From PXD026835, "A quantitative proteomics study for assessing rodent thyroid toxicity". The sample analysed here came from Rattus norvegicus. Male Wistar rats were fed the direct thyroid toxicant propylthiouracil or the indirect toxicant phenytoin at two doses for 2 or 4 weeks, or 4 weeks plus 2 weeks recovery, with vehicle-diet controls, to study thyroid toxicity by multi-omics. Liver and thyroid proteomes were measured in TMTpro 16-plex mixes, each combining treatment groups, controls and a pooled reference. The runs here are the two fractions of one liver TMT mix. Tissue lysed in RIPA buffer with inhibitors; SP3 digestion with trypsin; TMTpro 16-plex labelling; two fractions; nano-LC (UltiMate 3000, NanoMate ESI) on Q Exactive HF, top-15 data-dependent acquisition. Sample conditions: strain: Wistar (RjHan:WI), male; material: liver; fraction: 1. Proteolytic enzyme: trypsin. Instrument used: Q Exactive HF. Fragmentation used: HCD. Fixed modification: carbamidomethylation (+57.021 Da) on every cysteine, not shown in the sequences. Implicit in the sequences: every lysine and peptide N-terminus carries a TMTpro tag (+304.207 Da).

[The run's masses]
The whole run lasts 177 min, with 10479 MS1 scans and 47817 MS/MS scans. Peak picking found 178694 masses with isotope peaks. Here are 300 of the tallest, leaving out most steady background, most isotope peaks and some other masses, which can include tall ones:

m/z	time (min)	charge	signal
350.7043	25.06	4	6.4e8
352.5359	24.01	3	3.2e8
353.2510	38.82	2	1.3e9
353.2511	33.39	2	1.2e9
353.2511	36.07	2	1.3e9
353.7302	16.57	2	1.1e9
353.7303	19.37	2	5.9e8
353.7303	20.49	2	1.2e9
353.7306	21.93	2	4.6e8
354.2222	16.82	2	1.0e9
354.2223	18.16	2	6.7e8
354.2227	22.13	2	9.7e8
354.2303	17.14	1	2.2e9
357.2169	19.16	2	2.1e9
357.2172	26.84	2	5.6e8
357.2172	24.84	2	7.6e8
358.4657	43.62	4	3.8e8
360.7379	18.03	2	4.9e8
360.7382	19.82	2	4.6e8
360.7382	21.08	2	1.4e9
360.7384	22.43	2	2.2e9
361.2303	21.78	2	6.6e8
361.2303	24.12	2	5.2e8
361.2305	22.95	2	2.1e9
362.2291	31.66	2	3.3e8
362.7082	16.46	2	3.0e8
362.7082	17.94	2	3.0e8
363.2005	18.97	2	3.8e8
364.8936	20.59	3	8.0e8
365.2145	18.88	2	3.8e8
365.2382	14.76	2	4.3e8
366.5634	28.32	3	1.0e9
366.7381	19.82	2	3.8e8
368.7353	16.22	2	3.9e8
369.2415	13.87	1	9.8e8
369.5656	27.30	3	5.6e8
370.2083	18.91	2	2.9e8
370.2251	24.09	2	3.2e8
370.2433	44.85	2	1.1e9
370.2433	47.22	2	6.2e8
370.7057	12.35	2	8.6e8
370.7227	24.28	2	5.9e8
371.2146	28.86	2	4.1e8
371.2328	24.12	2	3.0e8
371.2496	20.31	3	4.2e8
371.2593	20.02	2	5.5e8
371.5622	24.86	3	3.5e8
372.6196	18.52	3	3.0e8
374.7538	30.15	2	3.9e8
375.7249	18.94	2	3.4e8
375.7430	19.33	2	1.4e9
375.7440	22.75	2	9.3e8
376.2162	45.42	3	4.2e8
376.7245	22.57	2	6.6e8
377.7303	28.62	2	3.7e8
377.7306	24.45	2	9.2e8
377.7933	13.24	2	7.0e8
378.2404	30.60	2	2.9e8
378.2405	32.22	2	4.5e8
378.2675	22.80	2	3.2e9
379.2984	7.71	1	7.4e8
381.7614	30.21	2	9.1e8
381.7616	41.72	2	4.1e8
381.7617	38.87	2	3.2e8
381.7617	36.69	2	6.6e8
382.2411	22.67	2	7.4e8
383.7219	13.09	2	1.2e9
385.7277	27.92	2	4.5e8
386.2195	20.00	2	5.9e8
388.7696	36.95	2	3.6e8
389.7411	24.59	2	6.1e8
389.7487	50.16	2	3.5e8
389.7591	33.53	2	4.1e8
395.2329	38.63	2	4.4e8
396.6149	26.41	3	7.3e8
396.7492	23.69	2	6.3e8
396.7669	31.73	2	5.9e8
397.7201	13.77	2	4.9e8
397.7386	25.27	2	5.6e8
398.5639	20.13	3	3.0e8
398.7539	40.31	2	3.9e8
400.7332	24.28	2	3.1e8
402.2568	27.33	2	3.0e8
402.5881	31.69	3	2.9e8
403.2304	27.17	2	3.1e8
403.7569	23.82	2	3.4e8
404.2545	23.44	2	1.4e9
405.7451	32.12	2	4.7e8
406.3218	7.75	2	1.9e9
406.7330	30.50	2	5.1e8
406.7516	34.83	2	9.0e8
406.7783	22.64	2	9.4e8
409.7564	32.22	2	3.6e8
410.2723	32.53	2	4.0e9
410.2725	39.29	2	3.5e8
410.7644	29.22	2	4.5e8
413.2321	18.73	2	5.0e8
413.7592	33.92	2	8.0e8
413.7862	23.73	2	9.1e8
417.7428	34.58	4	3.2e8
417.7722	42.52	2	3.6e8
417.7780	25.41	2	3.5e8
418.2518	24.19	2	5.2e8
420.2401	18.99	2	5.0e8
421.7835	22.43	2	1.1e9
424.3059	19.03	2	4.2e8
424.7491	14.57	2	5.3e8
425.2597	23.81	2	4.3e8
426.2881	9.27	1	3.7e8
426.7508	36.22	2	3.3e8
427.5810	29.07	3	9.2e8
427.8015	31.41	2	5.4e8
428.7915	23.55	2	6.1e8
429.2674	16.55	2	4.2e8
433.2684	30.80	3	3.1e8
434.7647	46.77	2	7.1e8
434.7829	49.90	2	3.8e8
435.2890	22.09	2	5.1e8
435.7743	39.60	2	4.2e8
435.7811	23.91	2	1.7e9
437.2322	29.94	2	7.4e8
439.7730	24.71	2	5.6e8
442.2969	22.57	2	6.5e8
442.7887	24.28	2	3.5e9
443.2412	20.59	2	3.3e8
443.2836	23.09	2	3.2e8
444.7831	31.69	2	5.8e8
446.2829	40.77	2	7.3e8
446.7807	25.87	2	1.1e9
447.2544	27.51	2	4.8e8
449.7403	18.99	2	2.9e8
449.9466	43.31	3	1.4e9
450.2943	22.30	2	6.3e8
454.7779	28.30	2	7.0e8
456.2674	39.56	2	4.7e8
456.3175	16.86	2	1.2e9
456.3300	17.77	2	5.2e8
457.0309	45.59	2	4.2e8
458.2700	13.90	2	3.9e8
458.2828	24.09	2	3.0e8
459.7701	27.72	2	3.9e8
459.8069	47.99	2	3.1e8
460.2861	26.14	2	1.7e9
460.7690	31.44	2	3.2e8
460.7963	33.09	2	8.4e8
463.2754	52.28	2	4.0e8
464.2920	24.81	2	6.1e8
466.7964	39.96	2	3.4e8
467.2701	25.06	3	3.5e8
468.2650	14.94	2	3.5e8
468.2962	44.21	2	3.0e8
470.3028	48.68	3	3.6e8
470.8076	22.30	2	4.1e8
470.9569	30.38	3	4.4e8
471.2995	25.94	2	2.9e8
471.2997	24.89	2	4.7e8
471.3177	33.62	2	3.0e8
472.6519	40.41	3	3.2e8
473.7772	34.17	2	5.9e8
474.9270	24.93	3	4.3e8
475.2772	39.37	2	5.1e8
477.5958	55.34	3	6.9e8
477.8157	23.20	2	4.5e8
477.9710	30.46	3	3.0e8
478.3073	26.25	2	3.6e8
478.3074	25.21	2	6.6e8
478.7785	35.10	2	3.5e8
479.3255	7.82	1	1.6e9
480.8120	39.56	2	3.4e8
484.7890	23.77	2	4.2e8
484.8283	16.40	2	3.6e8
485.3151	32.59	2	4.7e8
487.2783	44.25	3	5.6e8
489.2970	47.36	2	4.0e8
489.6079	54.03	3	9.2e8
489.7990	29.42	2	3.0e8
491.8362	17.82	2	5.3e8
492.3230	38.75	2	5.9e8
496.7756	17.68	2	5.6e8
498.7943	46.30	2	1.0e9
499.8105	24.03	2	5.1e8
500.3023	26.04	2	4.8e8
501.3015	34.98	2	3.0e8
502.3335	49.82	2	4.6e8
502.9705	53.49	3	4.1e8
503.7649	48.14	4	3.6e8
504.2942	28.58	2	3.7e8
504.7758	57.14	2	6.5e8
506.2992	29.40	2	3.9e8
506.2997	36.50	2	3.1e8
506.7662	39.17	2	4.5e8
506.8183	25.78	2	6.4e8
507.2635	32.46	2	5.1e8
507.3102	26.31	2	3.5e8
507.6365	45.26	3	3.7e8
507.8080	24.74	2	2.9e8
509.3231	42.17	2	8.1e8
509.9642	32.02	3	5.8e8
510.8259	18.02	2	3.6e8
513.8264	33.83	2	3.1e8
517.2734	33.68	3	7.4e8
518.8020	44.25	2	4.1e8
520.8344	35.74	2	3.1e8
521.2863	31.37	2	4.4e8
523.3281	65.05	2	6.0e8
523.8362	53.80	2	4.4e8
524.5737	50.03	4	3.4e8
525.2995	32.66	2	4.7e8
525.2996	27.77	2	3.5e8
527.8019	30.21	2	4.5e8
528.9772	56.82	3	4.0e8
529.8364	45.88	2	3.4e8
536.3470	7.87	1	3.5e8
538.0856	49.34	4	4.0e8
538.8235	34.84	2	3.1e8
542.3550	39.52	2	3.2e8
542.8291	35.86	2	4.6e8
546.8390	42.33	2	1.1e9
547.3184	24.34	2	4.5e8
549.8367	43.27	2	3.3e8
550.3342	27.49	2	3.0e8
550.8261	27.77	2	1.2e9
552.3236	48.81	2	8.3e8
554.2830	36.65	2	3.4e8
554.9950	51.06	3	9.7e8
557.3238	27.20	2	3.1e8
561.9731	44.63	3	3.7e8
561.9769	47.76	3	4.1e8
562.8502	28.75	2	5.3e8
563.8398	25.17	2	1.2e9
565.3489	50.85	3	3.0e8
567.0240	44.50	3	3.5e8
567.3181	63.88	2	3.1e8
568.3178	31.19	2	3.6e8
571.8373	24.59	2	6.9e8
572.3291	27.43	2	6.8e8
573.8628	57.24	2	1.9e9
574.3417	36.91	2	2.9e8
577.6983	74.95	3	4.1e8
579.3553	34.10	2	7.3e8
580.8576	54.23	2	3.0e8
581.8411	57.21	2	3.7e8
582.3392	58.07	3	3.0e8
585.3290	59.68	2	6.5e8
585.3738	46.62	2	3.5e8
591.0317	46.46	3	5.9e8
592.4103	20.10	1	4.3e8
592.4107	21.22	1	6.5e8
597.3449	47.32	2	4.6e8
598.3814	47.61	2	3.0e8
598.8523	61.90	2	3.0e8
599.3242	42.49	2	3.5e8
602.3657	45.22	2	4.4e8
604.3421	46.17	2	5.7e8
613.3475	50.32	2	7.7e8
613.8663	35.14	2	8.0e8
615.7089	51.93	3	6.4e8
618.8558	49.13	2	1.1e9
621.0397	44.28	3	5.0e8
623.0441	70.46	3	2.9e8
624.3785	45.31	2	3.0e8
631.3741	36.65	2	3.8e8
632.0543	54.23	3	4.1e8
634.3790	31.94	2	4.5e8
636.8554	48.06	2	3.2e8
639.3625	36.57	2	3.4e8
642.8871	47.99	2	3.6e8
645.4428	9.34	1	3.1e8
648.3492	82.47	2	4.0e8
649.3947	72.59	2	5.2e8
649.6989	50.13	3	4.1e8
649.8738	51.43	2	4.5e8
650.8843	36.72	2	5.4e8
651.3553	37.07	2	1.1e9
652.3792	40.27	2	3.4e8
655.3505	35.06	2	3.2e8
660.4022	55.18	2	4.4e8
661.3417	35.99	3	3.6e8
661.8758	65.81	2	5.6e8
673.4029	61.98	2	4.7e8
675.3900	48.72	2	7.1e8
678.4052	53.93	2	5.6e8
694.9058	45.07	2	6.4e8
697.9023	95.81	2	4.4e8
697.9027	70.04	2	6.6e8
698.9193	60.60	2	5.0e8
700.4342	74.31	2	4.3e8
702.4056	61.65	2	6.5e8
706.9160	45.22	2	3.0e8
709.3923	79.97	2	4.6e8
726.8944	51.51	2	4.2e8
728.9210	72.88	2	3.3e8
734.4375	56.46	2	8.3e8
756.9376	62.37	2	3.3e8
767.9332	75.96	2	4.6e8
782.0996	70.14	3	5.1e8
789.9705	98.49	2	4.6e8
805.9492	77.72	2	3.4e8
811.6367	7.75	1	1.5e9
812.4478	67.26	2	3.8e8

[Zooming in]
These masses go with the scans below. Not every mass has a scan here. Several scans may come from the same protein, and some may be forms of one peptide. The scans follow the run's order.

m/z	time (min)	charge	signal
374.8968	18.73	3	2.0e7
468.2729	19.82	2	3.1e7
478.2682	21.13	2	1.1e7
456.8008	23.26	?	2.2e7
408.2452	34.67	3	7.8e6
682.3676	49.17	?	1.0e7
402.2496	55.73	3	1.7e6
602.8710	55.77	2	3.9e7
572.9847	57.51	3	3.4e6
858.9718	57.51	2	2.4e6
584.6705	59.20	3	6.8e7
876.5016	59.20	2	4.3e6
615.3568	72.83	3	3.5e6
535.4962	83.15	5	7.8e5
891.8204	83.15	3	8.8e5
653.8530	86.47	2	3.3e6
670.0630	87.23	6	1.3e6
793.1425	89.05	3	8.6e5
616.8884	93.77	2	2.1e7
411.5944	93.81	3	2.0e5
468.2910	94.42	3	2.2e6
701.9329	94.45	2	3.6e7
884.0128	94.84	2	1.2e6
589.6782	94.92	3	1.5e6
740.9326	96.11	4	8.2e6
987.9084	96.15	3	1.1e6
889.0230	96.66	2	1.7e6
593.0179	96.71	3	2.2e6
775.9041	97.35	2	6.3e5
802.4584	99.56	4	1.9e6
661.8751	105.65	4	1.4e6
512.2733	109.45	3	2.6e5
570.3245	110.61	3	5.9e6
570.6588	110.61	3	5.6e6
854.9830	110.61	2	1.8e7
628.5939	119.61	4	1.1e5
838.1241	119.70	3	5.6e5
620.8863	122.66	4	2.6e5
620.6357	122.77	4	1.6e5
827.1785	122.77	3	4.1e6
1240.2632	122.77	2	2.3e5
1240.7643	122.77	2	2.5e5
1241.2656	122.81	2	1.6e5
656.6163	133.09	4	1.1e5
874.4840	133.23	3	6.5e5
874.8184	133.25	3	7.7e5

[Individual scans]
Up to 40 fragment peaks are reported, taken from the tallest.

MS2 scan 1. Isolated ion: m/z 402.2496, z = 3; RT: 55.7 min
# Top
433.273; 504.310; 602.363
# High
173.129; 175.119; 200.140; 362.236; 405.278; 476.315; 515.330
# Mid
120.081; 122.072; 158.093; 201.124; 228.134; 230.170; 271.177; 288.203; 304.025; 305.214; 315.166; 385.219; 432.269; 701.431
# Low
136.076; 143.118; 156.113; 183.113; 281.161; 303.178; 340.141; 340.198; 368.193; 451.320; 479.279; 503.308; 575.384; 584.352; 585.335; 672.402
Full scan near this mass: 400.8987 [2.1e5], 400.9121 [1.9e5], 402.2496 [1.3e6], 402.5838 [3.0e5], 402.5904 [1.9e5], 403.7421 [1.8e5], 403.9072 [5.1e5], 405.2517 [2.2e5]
Annotated peaks:
175.119: y1
288.203: y2
515.330: y4
602.363: y5
701.431: y6
362.236: b1
433.273: b2
504.310: b3
158.093: y1-NH3
271.177: y2-NH3
385.219: y3-NH3
584.352: y5-H2O
585.335: y5-NH3
672.402: b5-H2O
405.278: a2
476.315: a3
173.129: internal-SL-CO
183.113: internal-SL-H2O
200.140: internal-LN-CO
201.124: internal-SL
228.134: internal-LN
315.166: internal-SLN
305.214: tag ion
Ranked matches: {"GAAVSLNIR": 0.99}

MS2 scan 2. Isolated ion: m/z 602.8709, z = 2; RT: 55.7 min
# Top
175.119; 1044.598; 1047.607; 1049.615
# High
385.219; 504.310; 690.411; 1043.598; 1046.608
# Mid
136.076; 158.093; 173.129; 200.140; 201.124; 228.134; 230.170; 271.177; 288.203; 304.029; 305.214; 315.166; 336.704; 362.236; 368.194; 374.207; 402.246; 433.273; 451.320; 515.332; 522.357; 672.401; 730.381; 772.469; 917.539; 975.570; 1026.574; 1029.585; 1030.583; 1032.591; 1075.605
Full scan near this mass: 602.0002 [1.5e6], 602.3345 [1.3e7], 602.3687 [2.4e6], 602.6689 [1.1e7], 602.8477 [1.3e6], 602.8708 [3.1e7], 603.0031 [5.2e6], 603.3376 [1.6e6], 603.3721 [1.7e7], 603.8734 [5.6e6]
Same neutral mass as scan 1, at another charge and at about the same time. Shared peaks include that scan's b1, b2, b3, y1, y2 and y4.
Annotated peaks:
175.119: y1
288.203: y2
402.246: y3
515.332: y4
772.469: y7
362.236: b1
433.273: b2
504.310: b3
690.411: b5
917.539: b7
158.093: y1-NH3
271.177: y2-NH3
385.219: y3-NH3
672.401: b5-H2O
315.166: internal-SLN
305.214: tag ion
Ranked matches: {"GAAVSLNIR": 0.99}

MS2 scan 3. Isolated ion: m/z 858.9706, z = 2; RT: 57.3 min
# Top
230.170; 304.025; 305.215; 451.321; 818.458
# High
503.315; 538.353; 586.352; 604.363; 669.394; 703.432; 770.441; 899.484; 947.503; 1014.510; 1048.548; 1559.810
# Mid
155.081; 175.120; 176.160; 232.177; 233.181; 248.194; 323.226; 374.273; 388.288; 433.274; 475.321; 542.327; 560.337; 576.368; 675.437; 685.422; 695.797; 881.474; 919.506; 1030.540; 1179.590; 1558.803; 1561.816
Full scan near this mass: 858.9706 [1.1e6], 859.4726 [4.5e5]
Annotated peaks:
451.321: y1
538.353: y2
669.394: y3
770.441: y4
899.484: y5
1014.510: y6
503.315: b2
604.363: b3
703.432: b4
818.458: b5
947.503: b6
1048.548: b7
1179.590: b8
881.474: y5-H2O
586.352: b3-H2O
685.422: b4-H2O
1030.540: b7-H2O
374.273: a1
475.321: a2
576.368: a3
675.437: a4
919.506: a6
305.215: tag ion
Ranked matches: {"PTTVDETMSK": 0.99}

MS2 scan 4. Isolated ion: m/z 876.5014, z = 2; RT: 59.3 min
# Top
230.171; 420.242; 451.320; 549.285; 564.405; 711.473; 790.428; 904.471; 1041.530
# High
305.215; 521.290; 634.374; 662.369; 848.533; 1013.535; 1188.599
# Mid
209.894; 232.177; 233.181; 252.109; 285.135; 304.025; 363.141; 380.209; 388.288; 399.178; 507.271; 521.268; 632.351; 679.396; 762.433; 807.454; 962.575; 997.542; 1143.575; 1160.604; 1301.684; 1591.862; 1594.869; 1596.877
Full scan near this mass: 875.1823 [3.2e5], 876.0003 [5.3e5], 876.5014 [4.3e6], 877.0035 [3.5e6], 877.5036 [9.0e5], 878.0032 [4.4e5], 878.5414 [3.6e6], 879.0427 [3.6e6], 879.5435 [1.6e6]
Annotated peaks:
451.320: y1
564.405: y2
711.473: y3
848.533: y4
962.575: y5
420.242: b1
549.285: b2
662.369: b3
790.428: b4
904.471: b5
1041.530: b6
521.268: b6++
1188.599: b7
1301.684: b8
521.290: a2
634.374: a3
762.433: a4
1013.535: a6
1160.604: a7
252.109: internal-NH
285.135: internal-HF
399.178: internal-NHF
305.215: tag ion
Ranked matches: {"DELQNHFIK": 0.99}

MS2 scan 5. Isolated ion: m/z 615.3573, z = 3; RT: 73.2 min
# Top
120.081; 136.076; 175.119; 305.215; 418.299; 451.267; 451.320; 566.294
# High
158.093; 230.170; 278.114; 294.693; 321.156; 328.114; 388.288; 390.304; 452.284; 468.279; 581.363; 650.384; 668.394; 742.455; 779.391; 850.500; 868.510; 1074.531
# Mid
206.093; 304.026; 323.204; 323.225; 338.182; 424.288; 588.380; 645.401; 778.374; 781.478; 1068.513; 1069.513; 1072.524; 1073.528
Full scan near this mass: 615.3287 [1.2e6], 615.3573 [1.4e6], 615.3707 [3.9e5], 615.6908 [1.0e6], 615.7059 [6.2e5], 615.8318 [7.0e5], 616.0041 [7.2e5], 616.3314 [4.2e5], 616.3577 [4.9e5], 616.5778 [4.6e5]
Annotated peaks:
451.320: y1
588.380: y2
294.693: y2++
645.401: y3
323.204: y3++
742.455: y4
418.299: b1
581.363: b2
668.394: b3
781.478: b4
868.510: b5
650.384: b3-H2O
850.500: b5-H2O
390.304: a1
120.081: F immonium
136.076: Y immonium
305.215: tag ion
Ranked matches: {"LYSLSFSPGHK": 0.99}

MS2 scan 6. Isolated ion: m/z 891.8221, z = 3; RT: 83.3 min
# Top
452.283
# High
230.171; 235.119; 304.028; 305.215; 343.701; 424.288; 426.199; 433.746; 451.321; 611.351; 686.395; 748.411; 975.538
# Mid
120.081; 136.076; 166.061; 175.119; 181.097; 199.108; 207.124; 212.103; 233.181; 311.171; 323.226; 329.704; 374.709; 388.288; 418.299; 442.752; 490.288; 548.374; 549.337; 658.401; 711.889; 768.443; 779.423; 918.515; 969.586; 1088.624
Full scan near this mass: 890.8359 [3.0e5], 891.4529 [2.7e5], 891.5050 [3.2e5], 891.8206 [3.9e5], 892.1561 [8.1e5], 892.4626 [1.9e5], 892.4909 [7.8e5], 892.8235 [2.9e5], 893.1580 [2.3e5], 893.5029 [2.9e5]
Annotated peaks:
451.321: y1
611.351: y2
748.411: y3
374.709: y3++
918.515: y5
975.538: y6
1088.624: y7
452.283: b1
549.337: b2
686.395: b3
343.701: b3++
442.752: b5++
711.889: b10++
433.746: b5-H2O++
490.288: b6-H2O++
424.288: a1
658.401: a3
181.097: internal-PT-H2O
199.108: internal-PT
207.124: internal-PH-CO
212.103: internal-PN
235.119: internal-PH
311.171: internal-PNV
426.199: internal-PNVD
120.081: F immonium
136.076: Y immonium
305.215: tag ion
Ranked matches: {"FPHPTLPNVDYIGGLHCK": 0.99}

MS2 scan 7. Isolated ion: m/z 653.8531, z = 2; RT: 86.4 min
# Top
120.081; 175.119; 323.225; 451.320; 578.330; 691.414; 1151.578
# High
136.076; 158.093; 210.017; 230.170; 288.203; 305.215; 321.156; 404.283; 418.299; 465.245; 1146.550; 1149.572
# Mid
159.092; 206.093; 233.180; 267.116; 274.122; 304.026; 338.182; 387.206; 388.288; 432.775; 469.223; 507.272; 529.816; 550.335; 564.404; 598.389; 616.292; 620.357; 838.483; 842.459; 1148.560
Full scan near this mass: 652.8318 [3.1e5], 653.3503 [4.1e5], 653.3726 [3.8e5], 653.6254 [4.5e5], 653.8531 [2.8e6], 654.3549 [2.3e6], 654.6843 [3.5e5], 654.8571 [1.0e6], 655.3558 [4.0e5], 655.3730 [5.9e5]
Annotated peaks:
175.119: y1
338.182: y2
469.223: y3
616.292: y4
842.459: y6
465.245: b1
578.330: b2
691.414: b3
838.483: b4
158.093: y1-NH3
321.156: y2-NH3
550.335: a2
120.081: F immonium
136.076: Y immonium
305.215: tag ion
Ranked matches: {"CLLFMYR": 0.99}

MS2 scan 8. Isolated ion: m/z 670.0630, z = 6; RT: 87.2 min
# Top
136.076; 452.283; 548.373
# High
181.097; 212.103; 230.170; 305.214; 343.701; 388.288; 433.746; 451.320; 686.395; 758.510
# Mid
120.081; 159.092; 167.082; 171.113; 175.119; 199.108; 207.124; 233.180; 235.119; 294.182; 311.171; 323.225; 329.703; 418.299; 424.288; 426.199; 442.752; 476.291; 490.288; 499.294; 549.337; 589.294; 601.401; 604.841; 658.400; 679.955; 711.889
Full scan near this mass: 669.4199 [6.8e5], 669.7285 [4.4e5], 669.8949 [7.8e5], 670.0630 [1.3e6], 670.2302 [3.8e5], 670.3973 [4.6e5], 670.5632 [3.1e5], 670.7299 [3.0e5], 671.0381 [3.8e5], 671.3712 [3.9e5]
Annotated peaks:
451.320: y1
548.373: y2
758.510: y4
679.955: y7++
452.283: b1
549.337: b2
686.395: b3
343.701: b3++
442.752: b5++
499.294: b6++
604.841: b8++
711.889: b10++
433.746: b5-H2O++
490.288: b6-H2O++
424.288: a1
658.400: a3
171.113: internal-IG
181.097: internal-PT-H2O
199.108: internal-PT
207.124: internal-PH-CO
212.103: internal-PN
235.119: internal-PH
311.171: internal-PNV
426.199: internal-PNVD
601.401: internal-KPA
120.081: F immonium
136.076: Y immonium
305.214: tag ion
Ranked matches: {"FPHPTLPNVDYIGGLHCKPAKPLPK as its M+2 isotope": 0.90}

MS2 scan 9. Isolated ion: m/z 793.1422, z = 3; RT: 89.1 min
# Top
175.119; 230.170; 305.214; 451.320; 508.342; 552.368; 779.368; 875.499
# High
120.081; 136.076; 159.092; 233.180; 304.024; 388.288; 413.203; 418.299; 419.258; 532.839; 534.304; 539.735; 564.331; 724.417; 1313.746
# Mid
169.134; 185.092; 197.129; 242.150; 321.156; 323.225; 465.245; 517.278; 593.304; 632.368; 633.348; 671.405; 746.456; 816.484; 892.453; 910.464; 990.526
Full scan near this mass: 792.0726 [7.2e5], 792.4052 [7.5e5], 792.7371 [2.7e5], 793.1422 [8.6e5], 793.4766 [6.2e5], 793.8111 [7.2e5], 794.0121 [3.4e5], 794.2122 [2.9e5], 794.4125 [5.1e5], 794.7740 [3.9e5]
Annotated peaks:
175.119: y1
534.304: y4
746.456: y6
875.499: y7
990.526: y8
1313.746: y11
419.258: b1
632.368: b3
532.839: b4++
816.484: b9++
321.156: y2-NH3
517.278: y4-NH3
136.076: Y immonium
305.214: tag ion
Ranked matches: {"NVNKPLLDEIVPVYR": 0.99}

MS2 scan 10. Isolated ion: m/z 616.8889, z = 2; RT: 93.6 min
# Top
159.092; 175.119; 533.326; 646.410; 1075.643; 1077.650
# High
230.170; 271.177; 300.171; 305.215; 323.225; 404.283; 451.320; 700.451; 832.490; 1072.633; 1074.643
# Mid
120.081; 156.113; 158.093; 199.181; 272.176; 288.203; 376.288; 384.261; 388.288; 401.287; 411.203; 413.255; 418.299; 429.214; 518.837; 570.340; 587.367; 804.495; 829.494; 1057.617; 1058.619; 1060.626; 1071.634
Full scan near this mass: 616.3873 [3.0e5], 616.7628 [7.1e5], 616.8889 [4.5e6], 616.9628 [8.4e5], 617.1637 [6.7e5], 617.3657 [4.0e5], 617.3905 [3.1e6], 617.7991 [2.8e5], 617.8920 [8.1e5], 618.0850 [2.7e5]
Annotated peaks:
175.119: y1
288.203: y2
401.287: y3
587.367: y4
700.451: y5
829.494: y6
404.283: b1
533.326: b2
646.410: b3
832.490: b4
158.093: y1-NH3
271.177: y2-NH3
384.261: y3-NH3
570.340: y4-NH3
376.288: a1
804.495: a4
272.176: internal-IW-CO
300.171: internal-IW
411.203: internal-EIW-H2O
413.255: internal-IWL
429.214: internal-EIW
159.092: W immonium
305.215: tag ion
Ranked matches: {"VEIWLIR": 0.95}

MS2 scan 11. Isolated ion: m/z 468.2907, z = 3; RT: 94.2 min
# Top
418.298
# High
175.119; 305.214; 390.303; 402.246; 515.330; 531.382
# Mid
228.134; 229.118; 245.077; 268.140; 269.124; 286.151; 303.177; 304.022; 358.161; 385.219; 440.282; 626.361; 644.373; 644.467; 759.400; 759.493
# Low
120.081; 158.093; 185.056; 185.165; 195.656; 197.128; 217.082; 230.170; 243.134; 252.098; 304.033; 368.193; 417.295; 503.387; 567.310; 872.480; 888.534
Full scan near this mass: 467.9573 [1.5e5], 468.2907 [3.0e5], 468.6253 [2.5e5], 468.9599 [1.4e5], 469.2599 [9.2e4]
Annotated peaks:
175.119: y1
303.177: y2
402.246: y3
515.330: y4
644.373: y5
759.400: y6
872.480: y7
418.298: b1
531.382: b2
644.467: b3
759.493: b4
888.534: b5
158.093: y1-NH3
286.151: y2-NH3
385.219: y3-NH3
626.361: y5-H2O
390.303: a1
503.387: a2
217.082: internal-DE-CO
228.134: internal-VQ
229.118: internal-LD
243.134: internal-EL
245.077: internal-DE
358.161: internal-LDE
305.214: tag ion
Ranked matches: {"IILDELVQR": 0.99}

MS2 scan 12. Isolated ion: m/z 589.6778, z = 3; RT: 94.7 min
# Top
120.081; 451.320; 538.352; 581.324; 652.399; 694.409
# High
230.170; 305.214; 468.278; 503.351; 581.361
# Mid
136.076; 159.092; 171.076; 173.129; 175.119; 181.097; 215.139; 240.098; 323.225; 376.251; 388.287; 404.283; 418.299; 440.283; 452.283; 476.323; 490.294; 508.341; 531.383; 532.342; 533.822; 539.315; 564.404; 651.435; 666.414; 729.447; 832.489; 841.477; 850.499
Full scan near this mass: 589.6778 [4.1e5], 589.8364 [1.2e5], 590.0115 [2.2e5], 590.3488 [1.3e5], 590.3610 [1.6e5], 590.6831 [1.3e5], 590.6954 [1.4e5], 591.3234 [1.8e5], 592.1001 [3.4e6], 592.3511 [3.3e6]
Annotated peaks:
451.320: y1
538.352: y2
651.435: y3
452.283: b1
581.324: b2
694.409: b3
841.477: b4
666.414: a3
120.081: F immonium
305.214: tag ion
Ranked matches: {"FEIFSTSISK": 0.99}

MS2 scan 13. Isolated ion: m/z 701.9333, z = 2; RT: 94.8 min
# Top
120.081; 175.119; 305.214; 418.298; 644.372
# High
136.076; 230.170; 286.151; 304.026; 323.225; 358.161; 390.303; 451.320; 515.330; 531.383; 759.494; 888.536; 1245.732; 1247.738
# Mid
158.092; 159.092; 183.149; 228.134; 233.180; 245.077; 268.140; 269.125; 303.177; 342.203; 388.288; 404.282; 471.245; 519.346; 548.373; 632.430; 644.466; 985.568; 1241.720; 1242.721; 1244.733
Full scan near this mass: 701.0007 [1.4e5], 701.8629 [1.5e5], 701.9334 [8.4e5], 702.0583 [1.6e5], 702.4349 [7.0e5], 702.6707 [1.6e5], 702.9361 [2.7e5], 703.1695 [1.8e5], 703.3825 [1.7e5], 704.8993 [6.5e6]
The same neutral mass as scan 11, in a different charge state. Shared peaks include scan 11's b2, b3, b4, b5, y1, y2, y4 and y5.
Annotated peaks:
175.119: y1
303.177: y2
515.330: y4
644.372: y5
985.568: y8
418.298: b1
531.383: b2
644.466: b3
759.494: b4
888.536: b5
158.092: y1-NH3
286.151: y2-NH3
390.303: a1
228.134: internal-VQ
245.077: internal-DE
342.203: internal-ILD
358.161: internal-LDE
471.245: internal-ILDE
305.214: tag ion
Ranked matches: {"IILDELVQR": 0.99}

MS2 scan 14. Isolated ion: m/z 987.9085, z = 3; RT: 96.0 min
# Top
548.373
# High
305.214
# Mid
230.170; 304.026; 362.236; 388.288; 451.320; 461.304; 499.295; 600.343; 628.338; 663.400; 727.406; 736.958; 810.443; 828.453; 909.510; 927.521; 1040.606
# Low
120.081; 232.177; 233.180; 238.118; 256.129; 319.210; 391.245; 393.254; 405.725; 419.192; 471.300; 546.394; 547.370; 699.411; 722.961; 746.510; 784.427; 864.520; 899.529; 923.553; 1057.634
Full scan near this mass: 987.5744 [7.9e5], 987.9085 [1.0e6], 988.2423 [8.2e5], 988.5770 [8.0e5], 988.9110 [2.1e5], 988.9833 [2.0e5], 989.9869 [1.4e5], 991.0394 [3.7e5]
Annotated peaks:
451.320: y1
548.373: y2
663.400: y3
923.553: y5
362.236: b1
499.295: b2
628.338: b3
727.406: b4
828.453: b5
927.521: b6
1040.606: b7
736.958: b8++
864.520: b11++
810.443: b5-H2O
405.725: b5-H2O++
909.510: b6-H2O
471.300: a2
600.343: a3
699.411: a4
899.529: a6
238.118: internal-PSA-H2O
256.129: internal-PSA
419.192: internal-PSAY
546.394: internal-LK
746.510: internal-TVLK
120.081: F immonium
305.214: tag ion
Ranked matches: {"GHEVTVLKPSAYFFLDPK as its M+1 isotope": 0.99}

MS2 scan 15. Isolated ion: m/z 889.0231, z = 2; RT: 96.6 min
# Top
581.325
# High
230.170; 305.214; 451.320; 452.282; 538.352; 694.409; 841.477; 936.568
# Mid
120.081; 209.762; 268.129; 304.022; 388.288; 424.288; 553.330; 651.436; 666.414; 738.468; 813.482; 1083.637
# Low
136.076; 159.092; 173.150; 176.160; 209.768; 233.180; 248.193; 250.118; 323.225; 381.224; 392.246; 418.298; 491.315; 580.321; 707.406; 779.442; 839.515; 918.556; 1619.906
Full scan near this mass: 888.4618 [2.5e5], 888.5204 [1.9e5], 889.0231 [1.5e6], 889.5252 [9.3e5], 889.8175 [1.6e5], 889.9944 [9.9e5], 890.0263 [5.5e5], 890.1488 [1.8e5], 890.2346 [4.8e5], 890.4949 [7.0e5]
Annotated peaks:
451.320: y1
538.352: y2
651.436: y3
738.468: y4
839.515: y5
936.568: y6
1083.637: y7
452.282: b1
581.325: b2
694.409: b3
841.477: b4
918.556: y6-H2O
424.288: a1
553.330: a2
666.414: a3
813.482: a4
120.081: F immonium
305.214: tag ion
Ranked matches: {"FEIFPTSISK": 0.99}

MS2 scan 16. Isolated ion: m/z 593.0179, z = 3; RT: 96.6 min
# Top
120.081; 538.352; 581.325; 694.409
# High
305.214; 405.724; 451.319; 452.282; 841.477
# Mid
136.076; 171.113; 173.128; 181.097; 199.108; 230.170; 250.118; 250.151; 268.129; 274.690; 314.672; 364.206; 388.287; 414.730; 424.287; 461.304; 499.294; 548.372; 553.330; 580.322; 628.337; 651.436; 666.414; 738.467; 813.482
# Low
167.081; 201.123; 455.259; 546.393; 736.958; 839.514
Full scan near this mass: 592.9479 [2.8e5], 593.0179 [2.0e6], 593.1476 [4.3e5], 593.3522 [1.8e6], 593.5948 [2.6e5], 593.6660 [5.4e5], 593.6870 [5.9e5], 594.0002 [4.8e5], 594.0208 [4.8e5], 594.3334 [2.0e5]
Same neutral mass as scan 15, at another charge and at about the same time. The peaks in common include scan 15's b2, b3, b4, y1, y2, y3, y4 and y5.
Annotated peaks:
451.319: y1
538.352: y2
651.436: y3
738.467: y4
839.514: y5
452.282: b1
581.325: b2
694.409: b3
841.477: b4
424.287: a1
553.330: a2
666.414: a3
813.482: a4
171.113: internal-PT-CO
173.128: internal-SI-CO
181.097: internal-PT-H2O
199.108: internal-PT
201.123: internal-SI
120.081: F immonium
305.214: tag ion
Ranked matches: {"FEIFPTSISK": 0.99}

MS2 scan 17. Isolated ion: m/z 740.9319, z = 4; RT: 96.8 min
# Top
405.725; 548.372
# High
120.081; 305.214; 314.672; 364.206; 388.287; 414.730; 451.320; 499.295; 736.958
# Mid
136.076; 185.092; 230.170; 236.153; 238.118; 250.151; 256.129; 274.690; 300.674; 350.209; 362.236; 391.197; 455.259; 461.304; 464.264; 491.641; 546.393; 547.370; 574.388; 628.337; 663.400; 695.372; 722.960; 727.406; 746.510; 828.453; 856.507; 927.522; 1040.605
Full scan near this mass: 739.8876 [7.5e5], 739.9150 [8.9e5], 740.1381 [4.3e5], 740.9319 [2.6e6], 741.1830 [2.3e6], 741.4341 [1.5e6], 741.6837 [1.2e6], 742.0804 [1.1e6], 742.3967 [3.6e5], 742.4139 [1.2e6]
Annotated peaks:
451.320: y1
548.372: y2
274.690: y2++
663.400: y3
362.236: b1
499.295: b2
250.151: b2++
628.337: b3
314.672: b3++
727.406: b4
364.206: b4++
828.453: b5
414.730: b5++
927.522: b6
464.264: b6++
1040.605: b7
736.958: b8++
491.641: b8+++
405.725: b5-H2O++
455.259: b6-H2O++
185.092: internal-PS
238.118: internal-PSA-H2O
256.129: internal-PSA
546.393: internal-LK
746.510: internal-TVLK
120.081: F immonium
136.076: Y immonium
305.214: tag ion
Ranked matches: {"GHEVTVLKPSAYFFLDPK": 0.99}

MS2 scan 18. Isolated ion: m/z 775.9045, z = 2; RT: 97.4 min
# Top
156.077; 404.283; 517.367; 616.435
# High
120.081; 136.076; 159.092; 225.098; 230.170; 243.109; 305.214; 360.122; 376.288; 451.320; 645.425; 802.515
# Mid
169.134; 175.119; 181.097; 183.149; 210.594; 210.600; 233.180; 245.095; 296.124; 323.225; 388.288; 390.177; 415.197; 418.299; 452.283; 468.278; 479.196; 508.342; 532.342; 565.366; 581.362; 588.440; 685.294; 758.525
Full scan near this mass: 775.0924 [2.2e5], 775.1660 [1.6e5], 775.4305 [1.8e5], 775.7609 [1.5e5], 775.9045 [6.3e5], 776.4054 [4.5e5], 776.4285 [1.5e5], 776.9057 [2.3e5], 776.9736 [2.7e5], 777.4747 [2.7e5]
Annotated peaks:
156.077: y1
243.109: y2
390.177: y3
404.283: b1
517.367: b2
616.435: b3
802.515: b4
225.098: y2-H2O
685.294: y6-CH4SO
376.288: a1
588.440: a3
245.095: internal-PM(ox)
360.122: internal-PM(ox)D
120.081: F immonium
159.092: W immonium
305.214: tag ion
Ranked matches: {"VLVWPM(ox)DFSH": 0.99}

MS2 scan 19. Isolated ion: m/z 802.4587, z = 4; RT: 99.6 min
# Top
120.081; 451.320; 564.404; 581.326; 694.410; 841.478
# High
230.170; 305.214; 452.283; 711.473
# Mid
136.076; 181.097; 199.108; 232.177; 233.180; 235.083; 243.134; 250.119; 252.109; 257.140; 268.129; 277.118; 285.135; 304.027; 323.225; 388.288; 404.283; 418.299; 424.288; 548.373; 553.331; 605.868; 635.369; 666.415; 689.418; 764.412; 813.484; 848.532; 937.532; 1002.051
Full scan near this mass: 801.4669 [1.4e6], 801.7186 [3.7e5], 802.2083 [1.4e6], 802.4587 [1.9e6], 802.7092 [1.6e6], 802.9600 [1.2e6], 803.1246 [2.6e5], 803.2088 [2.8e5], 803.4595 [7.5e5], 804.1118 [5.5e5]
Annotated peaks:
451.320: y1
564.404: y2
711.473: y3
848.532: y4
452.283: b1
581.326: b2
694.410: b3
841.478: b4
937.532: b11++
1002.051: b12++
424.288: a1
553.331: a2
666.415: a3
813.484: a4
181.097: internal-PT-H2O
199.108: internal-PT
243.134: internal-EI
252.109: internal-NH
257.140: internal-HF-CO
285.135: internal-HF
635.369: internal-SKD
764.412: internal-SKDE
120.081: F immonium
305.214: tag ion
Ranked matches: {"FEIFPTSISKDELQNHFIK as its M+1 isotope": 0.98}

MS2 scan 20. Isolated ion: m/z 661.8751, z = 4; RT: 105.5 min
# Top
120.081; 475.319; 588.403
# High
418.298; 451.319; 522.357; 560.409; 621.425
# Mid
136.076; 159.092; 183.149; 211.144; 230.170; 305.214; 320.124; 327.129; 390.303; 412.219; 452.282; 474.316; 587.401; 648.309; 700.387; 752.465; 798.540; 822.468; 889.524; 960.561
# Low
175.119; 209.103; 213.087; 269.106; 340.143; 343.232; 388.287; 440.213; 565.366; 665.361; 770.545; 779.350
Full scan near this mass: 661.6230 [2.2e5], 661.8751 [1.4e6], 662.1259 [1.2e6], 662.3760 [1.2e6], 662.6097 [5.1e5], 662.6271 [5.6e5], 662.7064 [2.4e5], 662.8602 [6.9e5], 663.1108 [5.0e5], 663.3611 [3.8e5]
Annotated peaks:
451.319: y1
522.357: y2
621.425: y3
752.465: y4
889.524: y5
960.561: y6
700.387: y10++
418.298: b1
475.319: b2
588.403: b3
798.540: b5
390.303: a1
560.409: a3
770.545: a5
183.149: internal-IP-CO
209.103: internal-AH
211.144: internal-IP
213.087: internal-PD
269.106: internal-HM
320.124: internal-FGD
327.129: internal-PDN
340.143: internal-AHM
440.213: internal-PDNI
648.309: internal-PDNIAH
120.081: F immonium
305.214: tag ion
Ranked matches: {"IGIPLFGDQPDNIAHMVAK": 0.99}

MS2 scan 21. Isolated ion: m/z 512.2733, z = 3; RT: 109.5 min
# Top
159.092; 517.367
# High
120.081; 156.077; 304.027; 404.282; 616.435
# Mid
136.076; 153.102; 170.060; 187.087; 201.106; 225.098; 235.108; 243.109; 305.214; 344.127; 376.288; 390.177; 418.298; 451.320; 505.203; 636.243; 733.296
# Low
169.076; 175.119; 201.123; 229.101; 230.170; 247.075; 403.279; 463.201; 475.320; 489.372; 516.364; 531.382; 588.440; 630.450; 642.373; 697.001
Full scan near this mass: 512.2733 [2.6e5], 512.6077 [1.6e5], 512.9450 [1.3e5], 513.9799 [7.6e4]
Relative to scan 18, this peptide measures about 16.00 Da lighter. The peaks in common include that scan's b1, b2, b3, y1, y2 and y3.
Annotated peaks:
156.077: y1
243.109: y2
390.177: y3
505.203: y4
636.243: y5
733.296: y6
404.282: b1
517.367: b2
616.435: b3
225.098: y2-H2O
376.288: a1
489.372: a2
588.440: a3
201.106: internal-PM-CO
229.101: internal-PM
235.108: internal-FS
247.075: internal-MD
344.127: internal-PMD
120.081: F immonium
159.092: W immonium
305.214: tag ion
Ranked matches: {"VLVWPMDFSH": 0.99}

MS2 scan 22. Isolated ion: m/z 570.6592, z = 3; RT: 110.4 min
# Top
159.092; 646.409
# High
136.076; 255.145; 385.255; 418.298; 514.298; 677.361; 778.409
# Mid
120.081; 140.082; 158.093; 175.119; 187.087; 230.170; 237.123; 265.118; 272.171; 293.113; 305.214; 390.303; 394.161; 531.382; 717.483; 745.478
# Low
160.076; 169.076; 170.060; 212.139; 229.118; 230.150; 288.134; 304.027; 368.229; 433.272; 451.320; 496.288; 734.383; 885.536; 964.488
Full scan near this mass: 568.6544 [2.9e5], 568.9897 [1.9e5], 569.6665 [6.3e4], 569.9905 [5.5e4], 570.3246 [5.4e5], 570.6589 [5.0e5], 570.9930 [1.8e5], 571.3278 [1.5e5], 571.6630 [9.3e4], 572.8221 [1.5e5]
Annotated peaks:
175.119: y1
272.171: y2
385.255: y3
514.298: y4
677.361: y5
778.409: y6
964.488: y7
418.298: b1
531.382: b2
646.409: b3
745.478: b4
158.093: y1-NH3
255.145: y2-NH3
368.229: y3-NH3
496.288: y4-H2O
390.303: a1
717.483: a4
229.118: internal-LD
237.123: internal-TY-CO
265.118: internal-TY
288.134: internal-WT
293.113: internal-YE
394.161: internal-TYE
136.076: Y immonium
159.092: W immonium
305.214: tag ion
Ranked matches: {"LLDVWTYELPR as its M+1 isotope": 0.99}

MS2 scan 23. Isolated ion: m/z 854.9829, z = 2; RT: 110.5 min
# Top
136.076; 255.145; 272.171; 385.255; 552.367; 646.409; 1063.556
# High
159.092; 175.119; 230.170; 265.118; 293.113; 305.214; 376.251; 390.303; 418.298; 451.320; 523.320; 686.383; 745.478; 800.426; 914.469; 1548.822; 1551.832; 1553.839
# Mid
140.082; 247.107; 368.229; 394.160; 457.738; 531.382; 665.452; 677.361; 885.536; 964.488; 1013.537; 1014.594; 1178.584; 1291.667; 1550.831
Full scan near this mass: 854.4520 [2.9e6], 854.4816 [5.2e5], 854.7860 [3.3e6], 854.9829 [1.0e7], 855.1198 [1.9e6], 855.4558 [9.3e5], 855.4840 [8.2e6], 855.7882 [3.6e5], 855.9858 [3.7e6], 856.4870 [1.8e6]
Annotated peaks:
175.119: y1
272.171: y2
385.255: y3
677.361: y5
964.488: y7
1063.556: y8
1178.584: y9
1291.667: y10
418.298: b1
531.382: b2
646.409: b3
745.478: b4
255.145: y2-NH3
368.229: y3-NH3
1014.594: b6-H2O
390.303: a1
247.107: internal-TY-H2O
265.118: internal-TY
293.113: internal-YE
394.160: internal-TYE
136.076: Y immonium
159.092: W immonium
305.214: tag ion
Ranked matches: {"LLDVWTYELPR": 0.99}
Probably co-isolated: AFYNNVLGEYEEYITK [z=3] - y1 451.320, b2 523.320, y2 552.367, y3 665.452, b3 686.383, b4 800.426, b5 914.469, b6 1013.537

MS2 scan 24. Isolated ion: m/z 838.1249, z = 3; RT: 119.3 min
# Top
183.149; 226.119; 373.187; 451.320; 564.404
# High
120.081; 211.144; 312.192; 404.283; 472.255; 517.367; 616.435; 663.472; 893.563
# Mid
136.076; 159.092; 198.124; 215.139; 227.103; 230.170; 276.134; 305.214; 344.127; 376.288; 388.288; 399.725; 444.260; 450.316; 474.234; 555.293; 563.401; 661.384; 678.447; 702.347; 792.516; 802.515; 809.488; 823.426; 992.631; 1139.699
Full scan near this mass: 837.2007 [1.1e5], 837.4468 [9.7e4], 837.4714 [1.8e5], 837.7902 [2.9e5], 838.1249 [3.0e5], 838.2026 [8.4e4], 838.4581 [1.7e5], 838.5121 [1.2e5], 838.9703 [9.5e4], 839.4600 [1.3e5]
Annotated peaks:
451.320: y1
564.404: y2
678.447: y3
809.488: y4
404.283: b1
517.367: b2
616.435: b3
802.515: b4
376.288: a1
344.127: internal-PMD
120.081: F immonium
159.092: W immonium
305.214: tag ion
Ranked matches: {"VLVWPMDFSHWMNIK as its M+1 isotope": 0.99}

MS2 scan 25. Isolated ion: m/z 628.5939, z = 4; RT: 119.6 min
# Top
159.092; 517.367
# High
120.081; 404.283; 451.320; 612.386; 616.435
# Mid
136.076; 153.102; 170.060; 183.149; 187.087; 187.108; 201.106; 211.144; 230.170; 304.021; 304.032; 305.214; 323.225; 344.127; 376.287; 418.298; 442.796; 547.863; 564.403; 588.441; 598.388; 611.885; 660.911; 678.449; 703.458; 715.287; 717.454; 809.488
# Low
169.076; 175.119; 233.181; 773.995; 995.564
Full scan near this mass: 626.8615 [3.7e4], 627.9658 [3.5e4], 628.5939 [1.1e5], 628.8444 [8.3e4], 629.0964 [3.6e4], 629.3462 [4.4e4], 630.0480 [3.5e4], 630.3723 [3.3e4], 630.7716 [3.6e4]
Compared with scan 21, the neutral mass is about 976.55 Da heavier. Recurring here: that scan's b1, b2 and b3.
Annotated peaks:
451.320: y1
564.403: y2
678.449: y3
809.488: y4
995.564: y5
404.283: b1
517.367: b2
616.435: b3
376.287: a1
588.441: a3
344.127: internal-PMD
715.287: internal-PMDFSH
120.081: F immonium
159.092: W immonium
305.214: tag ion
Ranked matches: {"VLVWPMDFSHWMNIK": 0.99}

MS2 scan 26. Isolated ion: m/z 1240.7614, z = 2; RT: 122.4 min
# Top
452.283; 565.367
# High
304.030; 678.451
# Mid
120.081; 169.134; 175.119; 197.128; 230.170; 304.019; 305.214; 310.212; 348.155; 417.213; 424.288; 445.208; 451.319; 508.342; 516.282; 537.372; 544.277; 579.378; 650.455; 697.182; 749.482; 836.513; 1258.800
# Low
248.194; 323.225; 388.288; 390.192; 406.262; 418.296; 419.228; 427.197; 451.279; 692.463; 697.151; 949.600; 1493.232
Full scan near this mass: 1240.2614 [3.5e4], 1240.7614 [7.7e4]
Annotated peaks:
451.319: y1
508.342: y2
579.378: y3
692.463: y4
749.482: y5
836.513: y6
949.600: y7
1258.800: y10
452.283: b1
565.367: b2
678.451: b3
424.288: a1
537.372: a2
650.455: a3
169.134: internal-VP-CO
197.128: internal-VP
310.212: internal-PVI
348.155: internal-PSY
445.208: internal-PPSY
544.277: internal-PPSYV
120.081: F immonium
305.214: tag ion
Ranked matches: {"FILPPSYVPVILSGLAGK as its M+1 isotope": 0.99}

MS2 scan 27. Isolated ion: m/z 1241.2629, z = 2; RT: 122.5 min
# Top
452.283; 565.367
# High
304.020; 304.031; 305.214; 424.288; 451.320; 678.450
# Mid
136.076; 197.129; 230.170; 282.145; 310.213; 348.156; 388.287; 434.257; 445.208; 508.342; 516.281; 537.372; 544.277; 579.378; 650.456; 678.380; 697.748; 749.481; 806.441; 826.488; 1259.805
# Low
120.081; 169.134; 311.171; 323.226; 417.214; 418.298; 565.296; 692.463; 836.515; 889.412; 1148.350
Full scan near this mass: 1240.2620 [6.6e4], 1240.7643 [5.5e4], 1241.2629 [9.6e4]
Annotated peaks:
451.320: y1
508.342: y2
579.378: y3
692.463: y4
749.481: y5
836.515: y6
452.283: b1
565.367: b2
678.450: b3
424.288: a1
537.372: a2
650.456: a3
169.134: internal-VP-CO
197.129: internal-VP
282.145: internal-PPS
310.213: internal-PVI
348.156: internal-PSY
445.208: internal-PPSY
544.277: internal-PPSYV
120.081: F immonium
136.076: Y immonium
305.214: tag ion
Ranked matches: {"FILPPSYVPVILSGLAGK as its M+2 isotope": 0.99}

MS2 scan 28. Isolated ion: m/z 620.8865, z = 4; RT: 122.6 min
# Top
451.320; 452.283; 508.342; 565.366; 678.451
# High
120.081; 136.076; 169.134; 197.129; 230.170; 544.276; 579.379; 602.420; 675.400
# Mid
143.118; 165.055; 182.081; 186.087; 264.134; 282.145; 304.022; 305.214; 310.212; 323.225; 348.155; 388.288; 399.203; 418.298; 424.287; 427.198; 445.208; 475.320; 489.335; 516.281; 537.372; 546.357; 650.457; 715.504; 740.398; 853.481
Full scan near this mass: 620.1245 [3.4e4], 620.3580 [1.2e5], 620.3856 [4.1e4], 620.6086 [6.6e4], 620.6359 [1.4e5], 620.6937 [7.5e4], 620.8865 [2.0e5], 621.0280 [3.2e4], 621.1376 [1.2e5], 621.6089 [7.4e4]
Annotated peaks:
451.320: y1
508.342: y2
579.379: y3
452.283: b1
565.366: b2
678.451: b3
424.287: a1
537.372: a2
650.457: a3
169.134: internal-VP-CO
197.129: internal-VP
264.134: internal-PPS-H2O
282.145: internal-PPS
310.212: internal-PVI
348.155: internal-PSY
445.208: internal-PPSY
544.276: internal-PPSYV
120.081: F immonium
136.076: Y immonium
305.214: tag ion
Ranked matches: {"FILPPSYVPVILSGLAGK as its M+1 isotope": 0.90}

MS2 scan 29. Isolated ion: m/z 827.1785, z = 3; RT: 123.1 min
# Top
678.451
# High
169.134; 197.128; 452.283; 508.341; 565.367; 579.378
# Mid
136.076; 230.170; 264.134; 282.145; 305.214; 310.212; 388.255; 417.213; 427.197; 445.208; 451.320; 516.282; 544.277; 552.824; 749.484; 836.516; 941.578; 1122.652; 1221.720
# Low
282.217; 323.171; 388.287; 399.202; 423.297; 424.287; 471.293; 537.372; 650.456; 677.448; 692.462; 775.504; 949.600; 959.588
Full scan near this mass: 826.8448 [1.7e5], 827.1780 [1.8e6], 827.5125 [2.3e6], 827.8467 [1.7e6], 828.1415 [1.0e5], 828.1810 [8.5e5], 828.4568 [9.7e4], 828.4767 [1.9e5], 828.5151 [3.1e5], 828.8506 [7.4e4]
Annotated peaks:
451.320: y1
508.341: y2
579.378: y3
692.462: y4
749.484: y5
836.516: y6
949.600: y7
452.283: b1
565.367: b2
678.451: b3
775.504: b4
959.588: b6
1122.652: b7
1221.720: b8
941.578: b6-H2O
424.287: a1
537.372: a2
650.456: a3
169.134: internal-VP-CO
197.128: internal-VP
264.134: internal-PPS-H2O
282.145: internal-PPS
310.212: internal-PVI
423.297: internal-PVIL
445.208: internal-PPSY
544.277: internal-PPSYV
136.076: Y immonium
305.214: tag ion
Ranked matches: {"FILPPSYVPVILSGLAGK": 0.99}

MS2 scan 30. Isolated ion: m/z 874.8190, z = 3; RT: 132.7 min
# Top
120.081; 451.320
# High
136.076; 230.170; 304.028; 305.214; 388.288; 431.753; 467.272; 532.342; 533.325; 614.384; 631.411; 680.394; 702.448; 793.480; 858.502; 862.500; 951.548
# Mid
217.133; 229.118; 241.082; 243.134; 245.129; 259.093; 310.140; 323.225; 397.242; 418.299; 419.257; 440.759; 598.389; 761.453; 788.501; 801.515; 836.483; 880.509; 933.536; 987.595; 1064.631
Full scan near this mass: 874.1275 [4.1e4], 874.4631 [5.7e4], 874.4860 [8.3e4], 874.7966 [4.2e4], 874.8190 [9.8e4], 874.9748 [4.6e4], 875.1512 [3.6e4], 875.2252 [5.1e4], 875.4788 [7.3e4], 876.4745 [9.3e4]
Annotated peaks:
451.320: y1
614.384: y2
761.453: y3
858.502: y4
418.299: b1
533.325: b2
680.394: b3
793.480: b4
880.509: b5
951.548: b6
1064.631: b7
862.500: b5-H2O
933.536: b6-H2O
217.133: internal-PF-CO
229.118: internal-EV
241.082: internal-EE-H2O
243.134: internal-LE
245.129: internal-PF
259.093: internal-EE
120.081: F immonium
136.076: Y immonium
305.214: tag ion
Ranked matches: {"LDFLSALEEVIDNPFYK as its M+1 isotope": 0.99}

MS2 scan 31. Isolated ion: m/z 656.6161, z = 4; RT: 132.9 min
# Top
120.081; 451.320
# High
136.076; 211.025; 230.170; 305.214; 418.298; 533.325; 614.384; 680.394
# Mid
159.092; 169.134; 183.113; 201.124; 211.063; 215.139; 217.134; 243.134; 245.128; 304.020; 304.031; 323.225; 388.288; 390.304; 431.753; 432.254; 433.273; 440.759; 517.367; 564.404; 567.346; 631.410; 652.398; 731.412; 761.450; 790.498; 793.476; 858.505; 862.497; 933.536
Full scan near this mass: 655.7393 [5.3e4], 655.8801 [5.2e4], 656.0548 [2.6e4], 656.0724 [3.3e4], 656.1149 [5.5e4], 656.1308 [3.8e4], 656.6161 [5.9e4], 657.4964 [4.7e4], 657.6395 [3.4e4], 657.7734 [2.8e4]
Annotated peaks:
451.320: y1
614.384: y2
761.450: y3
858.505: y4
418.298: b1
533.325: b2
680.394: b3
793.476: b4
862.497: b5-H2O
933.536: b6-H2O
390.304: a1
652.398: a3
183.113: internal-LS-H2O
201.124: internal-LS
215.139: internal-LE-CO
217.134: internal-PF-CO
243.134: internal-LE
245.128: internal-PF
120.081: F immonium
136.076: Y immonium
305.214: tag ion
Ranked matches: {"LDFLSALEEVIDNPFYK as its M+2 isotope": 0.99}

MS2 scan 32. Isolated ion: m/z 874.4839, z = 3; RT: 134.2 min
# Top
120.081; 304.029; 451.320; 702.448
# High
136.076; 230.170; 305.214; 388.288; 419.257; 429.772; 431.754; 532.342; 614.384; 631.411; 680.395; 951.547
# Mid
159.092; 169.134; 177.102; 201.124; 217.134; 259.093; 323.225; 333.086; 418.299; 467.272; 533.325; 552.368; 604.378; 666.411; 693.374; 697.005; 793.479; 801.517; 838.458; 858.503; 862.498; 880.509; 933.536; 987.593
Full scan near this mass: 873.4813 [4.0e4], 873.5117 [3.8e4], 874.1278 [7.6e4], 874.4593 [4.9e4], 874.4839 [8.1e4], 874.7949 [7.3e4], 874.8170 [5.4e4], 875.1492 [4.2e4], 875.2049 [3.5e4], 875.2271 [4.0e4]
Annotated peaks:
451.320: y1
614.384: y2
858.503: y4
418.299: b1
533.325: b2
680.395: b3
793.479: b4
880.509: b5
951.547: b6
862.498: b5-H2O
933.536: b6-H2O
120.081: F immonium
136.076: Y immonium
305.214: tag ion
Ranked matches: {"LDFLSALEEVIDNPFYK": 0.99}

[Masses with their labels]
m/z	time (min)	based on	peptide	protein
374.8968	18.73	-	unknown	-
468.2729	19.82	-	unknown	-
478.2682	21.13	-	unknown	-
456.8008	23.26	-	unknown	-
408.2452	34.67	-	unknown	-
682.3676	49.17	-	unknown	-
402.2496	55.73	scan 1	GAAVSLNIR	Ugt2b
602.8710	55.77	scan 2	GAAVSLNIR	Ugt2b
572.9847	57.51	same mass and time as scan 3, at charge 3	PTTVDETMSK	Ugt2b
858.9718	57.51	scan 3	PTTVDETMSK	Ugt2b
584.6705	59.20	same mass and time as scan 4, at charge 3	DELQNHFIK	Ugt2b
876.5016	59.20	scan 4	DELQNHFIK	Ugt2b
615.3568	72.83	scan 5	LYSLSFSPGHK	Ugt2b
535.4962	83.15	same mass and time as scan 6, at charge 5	FPHPTLPNVDYIGGLHCK	Ugt2b
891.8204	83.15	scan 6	FPHPTLPNVDYIGGLHCK	Ugt2b
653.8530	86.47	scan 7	CLLFMYR	Ugt2b
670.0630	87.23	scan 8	FPHPTLPNVDYIGGLHCKPAKPLPK as its M+2 isotope	Ugt2b
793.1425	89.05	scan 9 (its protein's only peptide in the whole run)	NVNKPLLDEIVPVYR	Acbd3 (rests on one peptide)
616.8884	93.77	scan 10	VEIWLIR	Ugt2b
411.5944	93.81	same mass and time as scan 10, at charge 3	VEIWLIR	Ugt2b
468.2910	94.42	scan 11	IILDELVQR	Ugt2b (or a close relative)
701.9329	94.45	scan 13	IILDELVQR	Ugt2b (or a close relative)
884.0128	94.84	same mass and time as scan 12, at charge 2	FEIFSTSISK	Ugt2b
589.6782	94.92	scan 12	FEIFSTSISK	Ugt2b
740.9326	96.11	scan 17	GHEVTVLKPSAYFFLDPK	Ugt2b
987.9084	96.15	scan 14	GHEVTVLKPSAYFFLDPK as its M+1 isotope	Ugt2b
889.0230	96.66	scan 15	FEIFPTSISK	a variant or close relative of Ugt2b
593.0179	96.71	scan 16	FEIFPTSISK	a variant or close relative of Ugt2b
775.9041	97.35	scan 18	VLVWPM(ox)DFSH	Ugt2b
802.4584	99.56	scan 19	FEIFPTSISKDELQNHFIK as its M+1 isotope	a variant or close relative of Ugt2b
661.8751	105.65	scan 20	IGIPLFGDQPDNIAHMVAK	Ugt2b
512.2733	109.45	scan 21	VLVWPMDFSH	Ugt2b
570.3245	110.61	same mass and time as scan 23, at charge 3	LLDVWTYELPR	Ugt2b
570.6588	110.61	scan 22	LLDVWTYELPR as its M+1 isotope	Ugt2b
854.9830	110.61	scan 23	LLDVWTYELPR	Ugt2b
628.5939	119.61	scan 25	VLVWPMDFSHWMNIK	Ugt2b
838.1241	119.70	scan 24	VLVWPMDFSHWMNIK as its M+1 isotope	Ugt2b
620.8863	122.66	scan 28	FILPPSYVPVILSGLAGK as its M+1 isotope	Ugt2b
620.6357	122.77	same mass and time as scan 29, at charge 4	FILPPSYVPVILSGLAGK	Ugt2b
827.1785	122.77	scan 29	FILPPSYVPVILSGLAGK	Ugt2b
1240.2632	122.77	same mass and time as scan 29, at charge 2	FILPPSYVPVILSGLAGK	Ugt2b
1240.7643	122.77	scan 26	FILPPSYVPVILSGLAGK as its M+1 isotope	Ugt2b
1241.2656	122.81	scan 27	FILPPSYVPVILSGLAGK as its M+2 isotope	Ugt2b
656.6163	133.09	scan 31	LDFLSALEEVIDNPFYK as its M+2 isotope	Ugt2b
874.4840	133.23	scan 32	LDFLSALEEVIDNPFYK	Ugt2b
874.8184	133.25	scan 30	LDFLSALEEVIDNPFYK as its M+1 isotope	Ugt2b

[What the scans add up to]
- Scans 1, 2, 3, 4, 5, 6, 7, 8, 10, 11, 12, 13, 14, 15, 16, 17, 18, 19, 20, 21, 22, 23, 24, 25, 26, 27, 28, 29, 30, 31 and 32: 19 peptides of UDP-glucuronosyltransferase 2B2 (Ugt2b, P08541) or of its close relatives.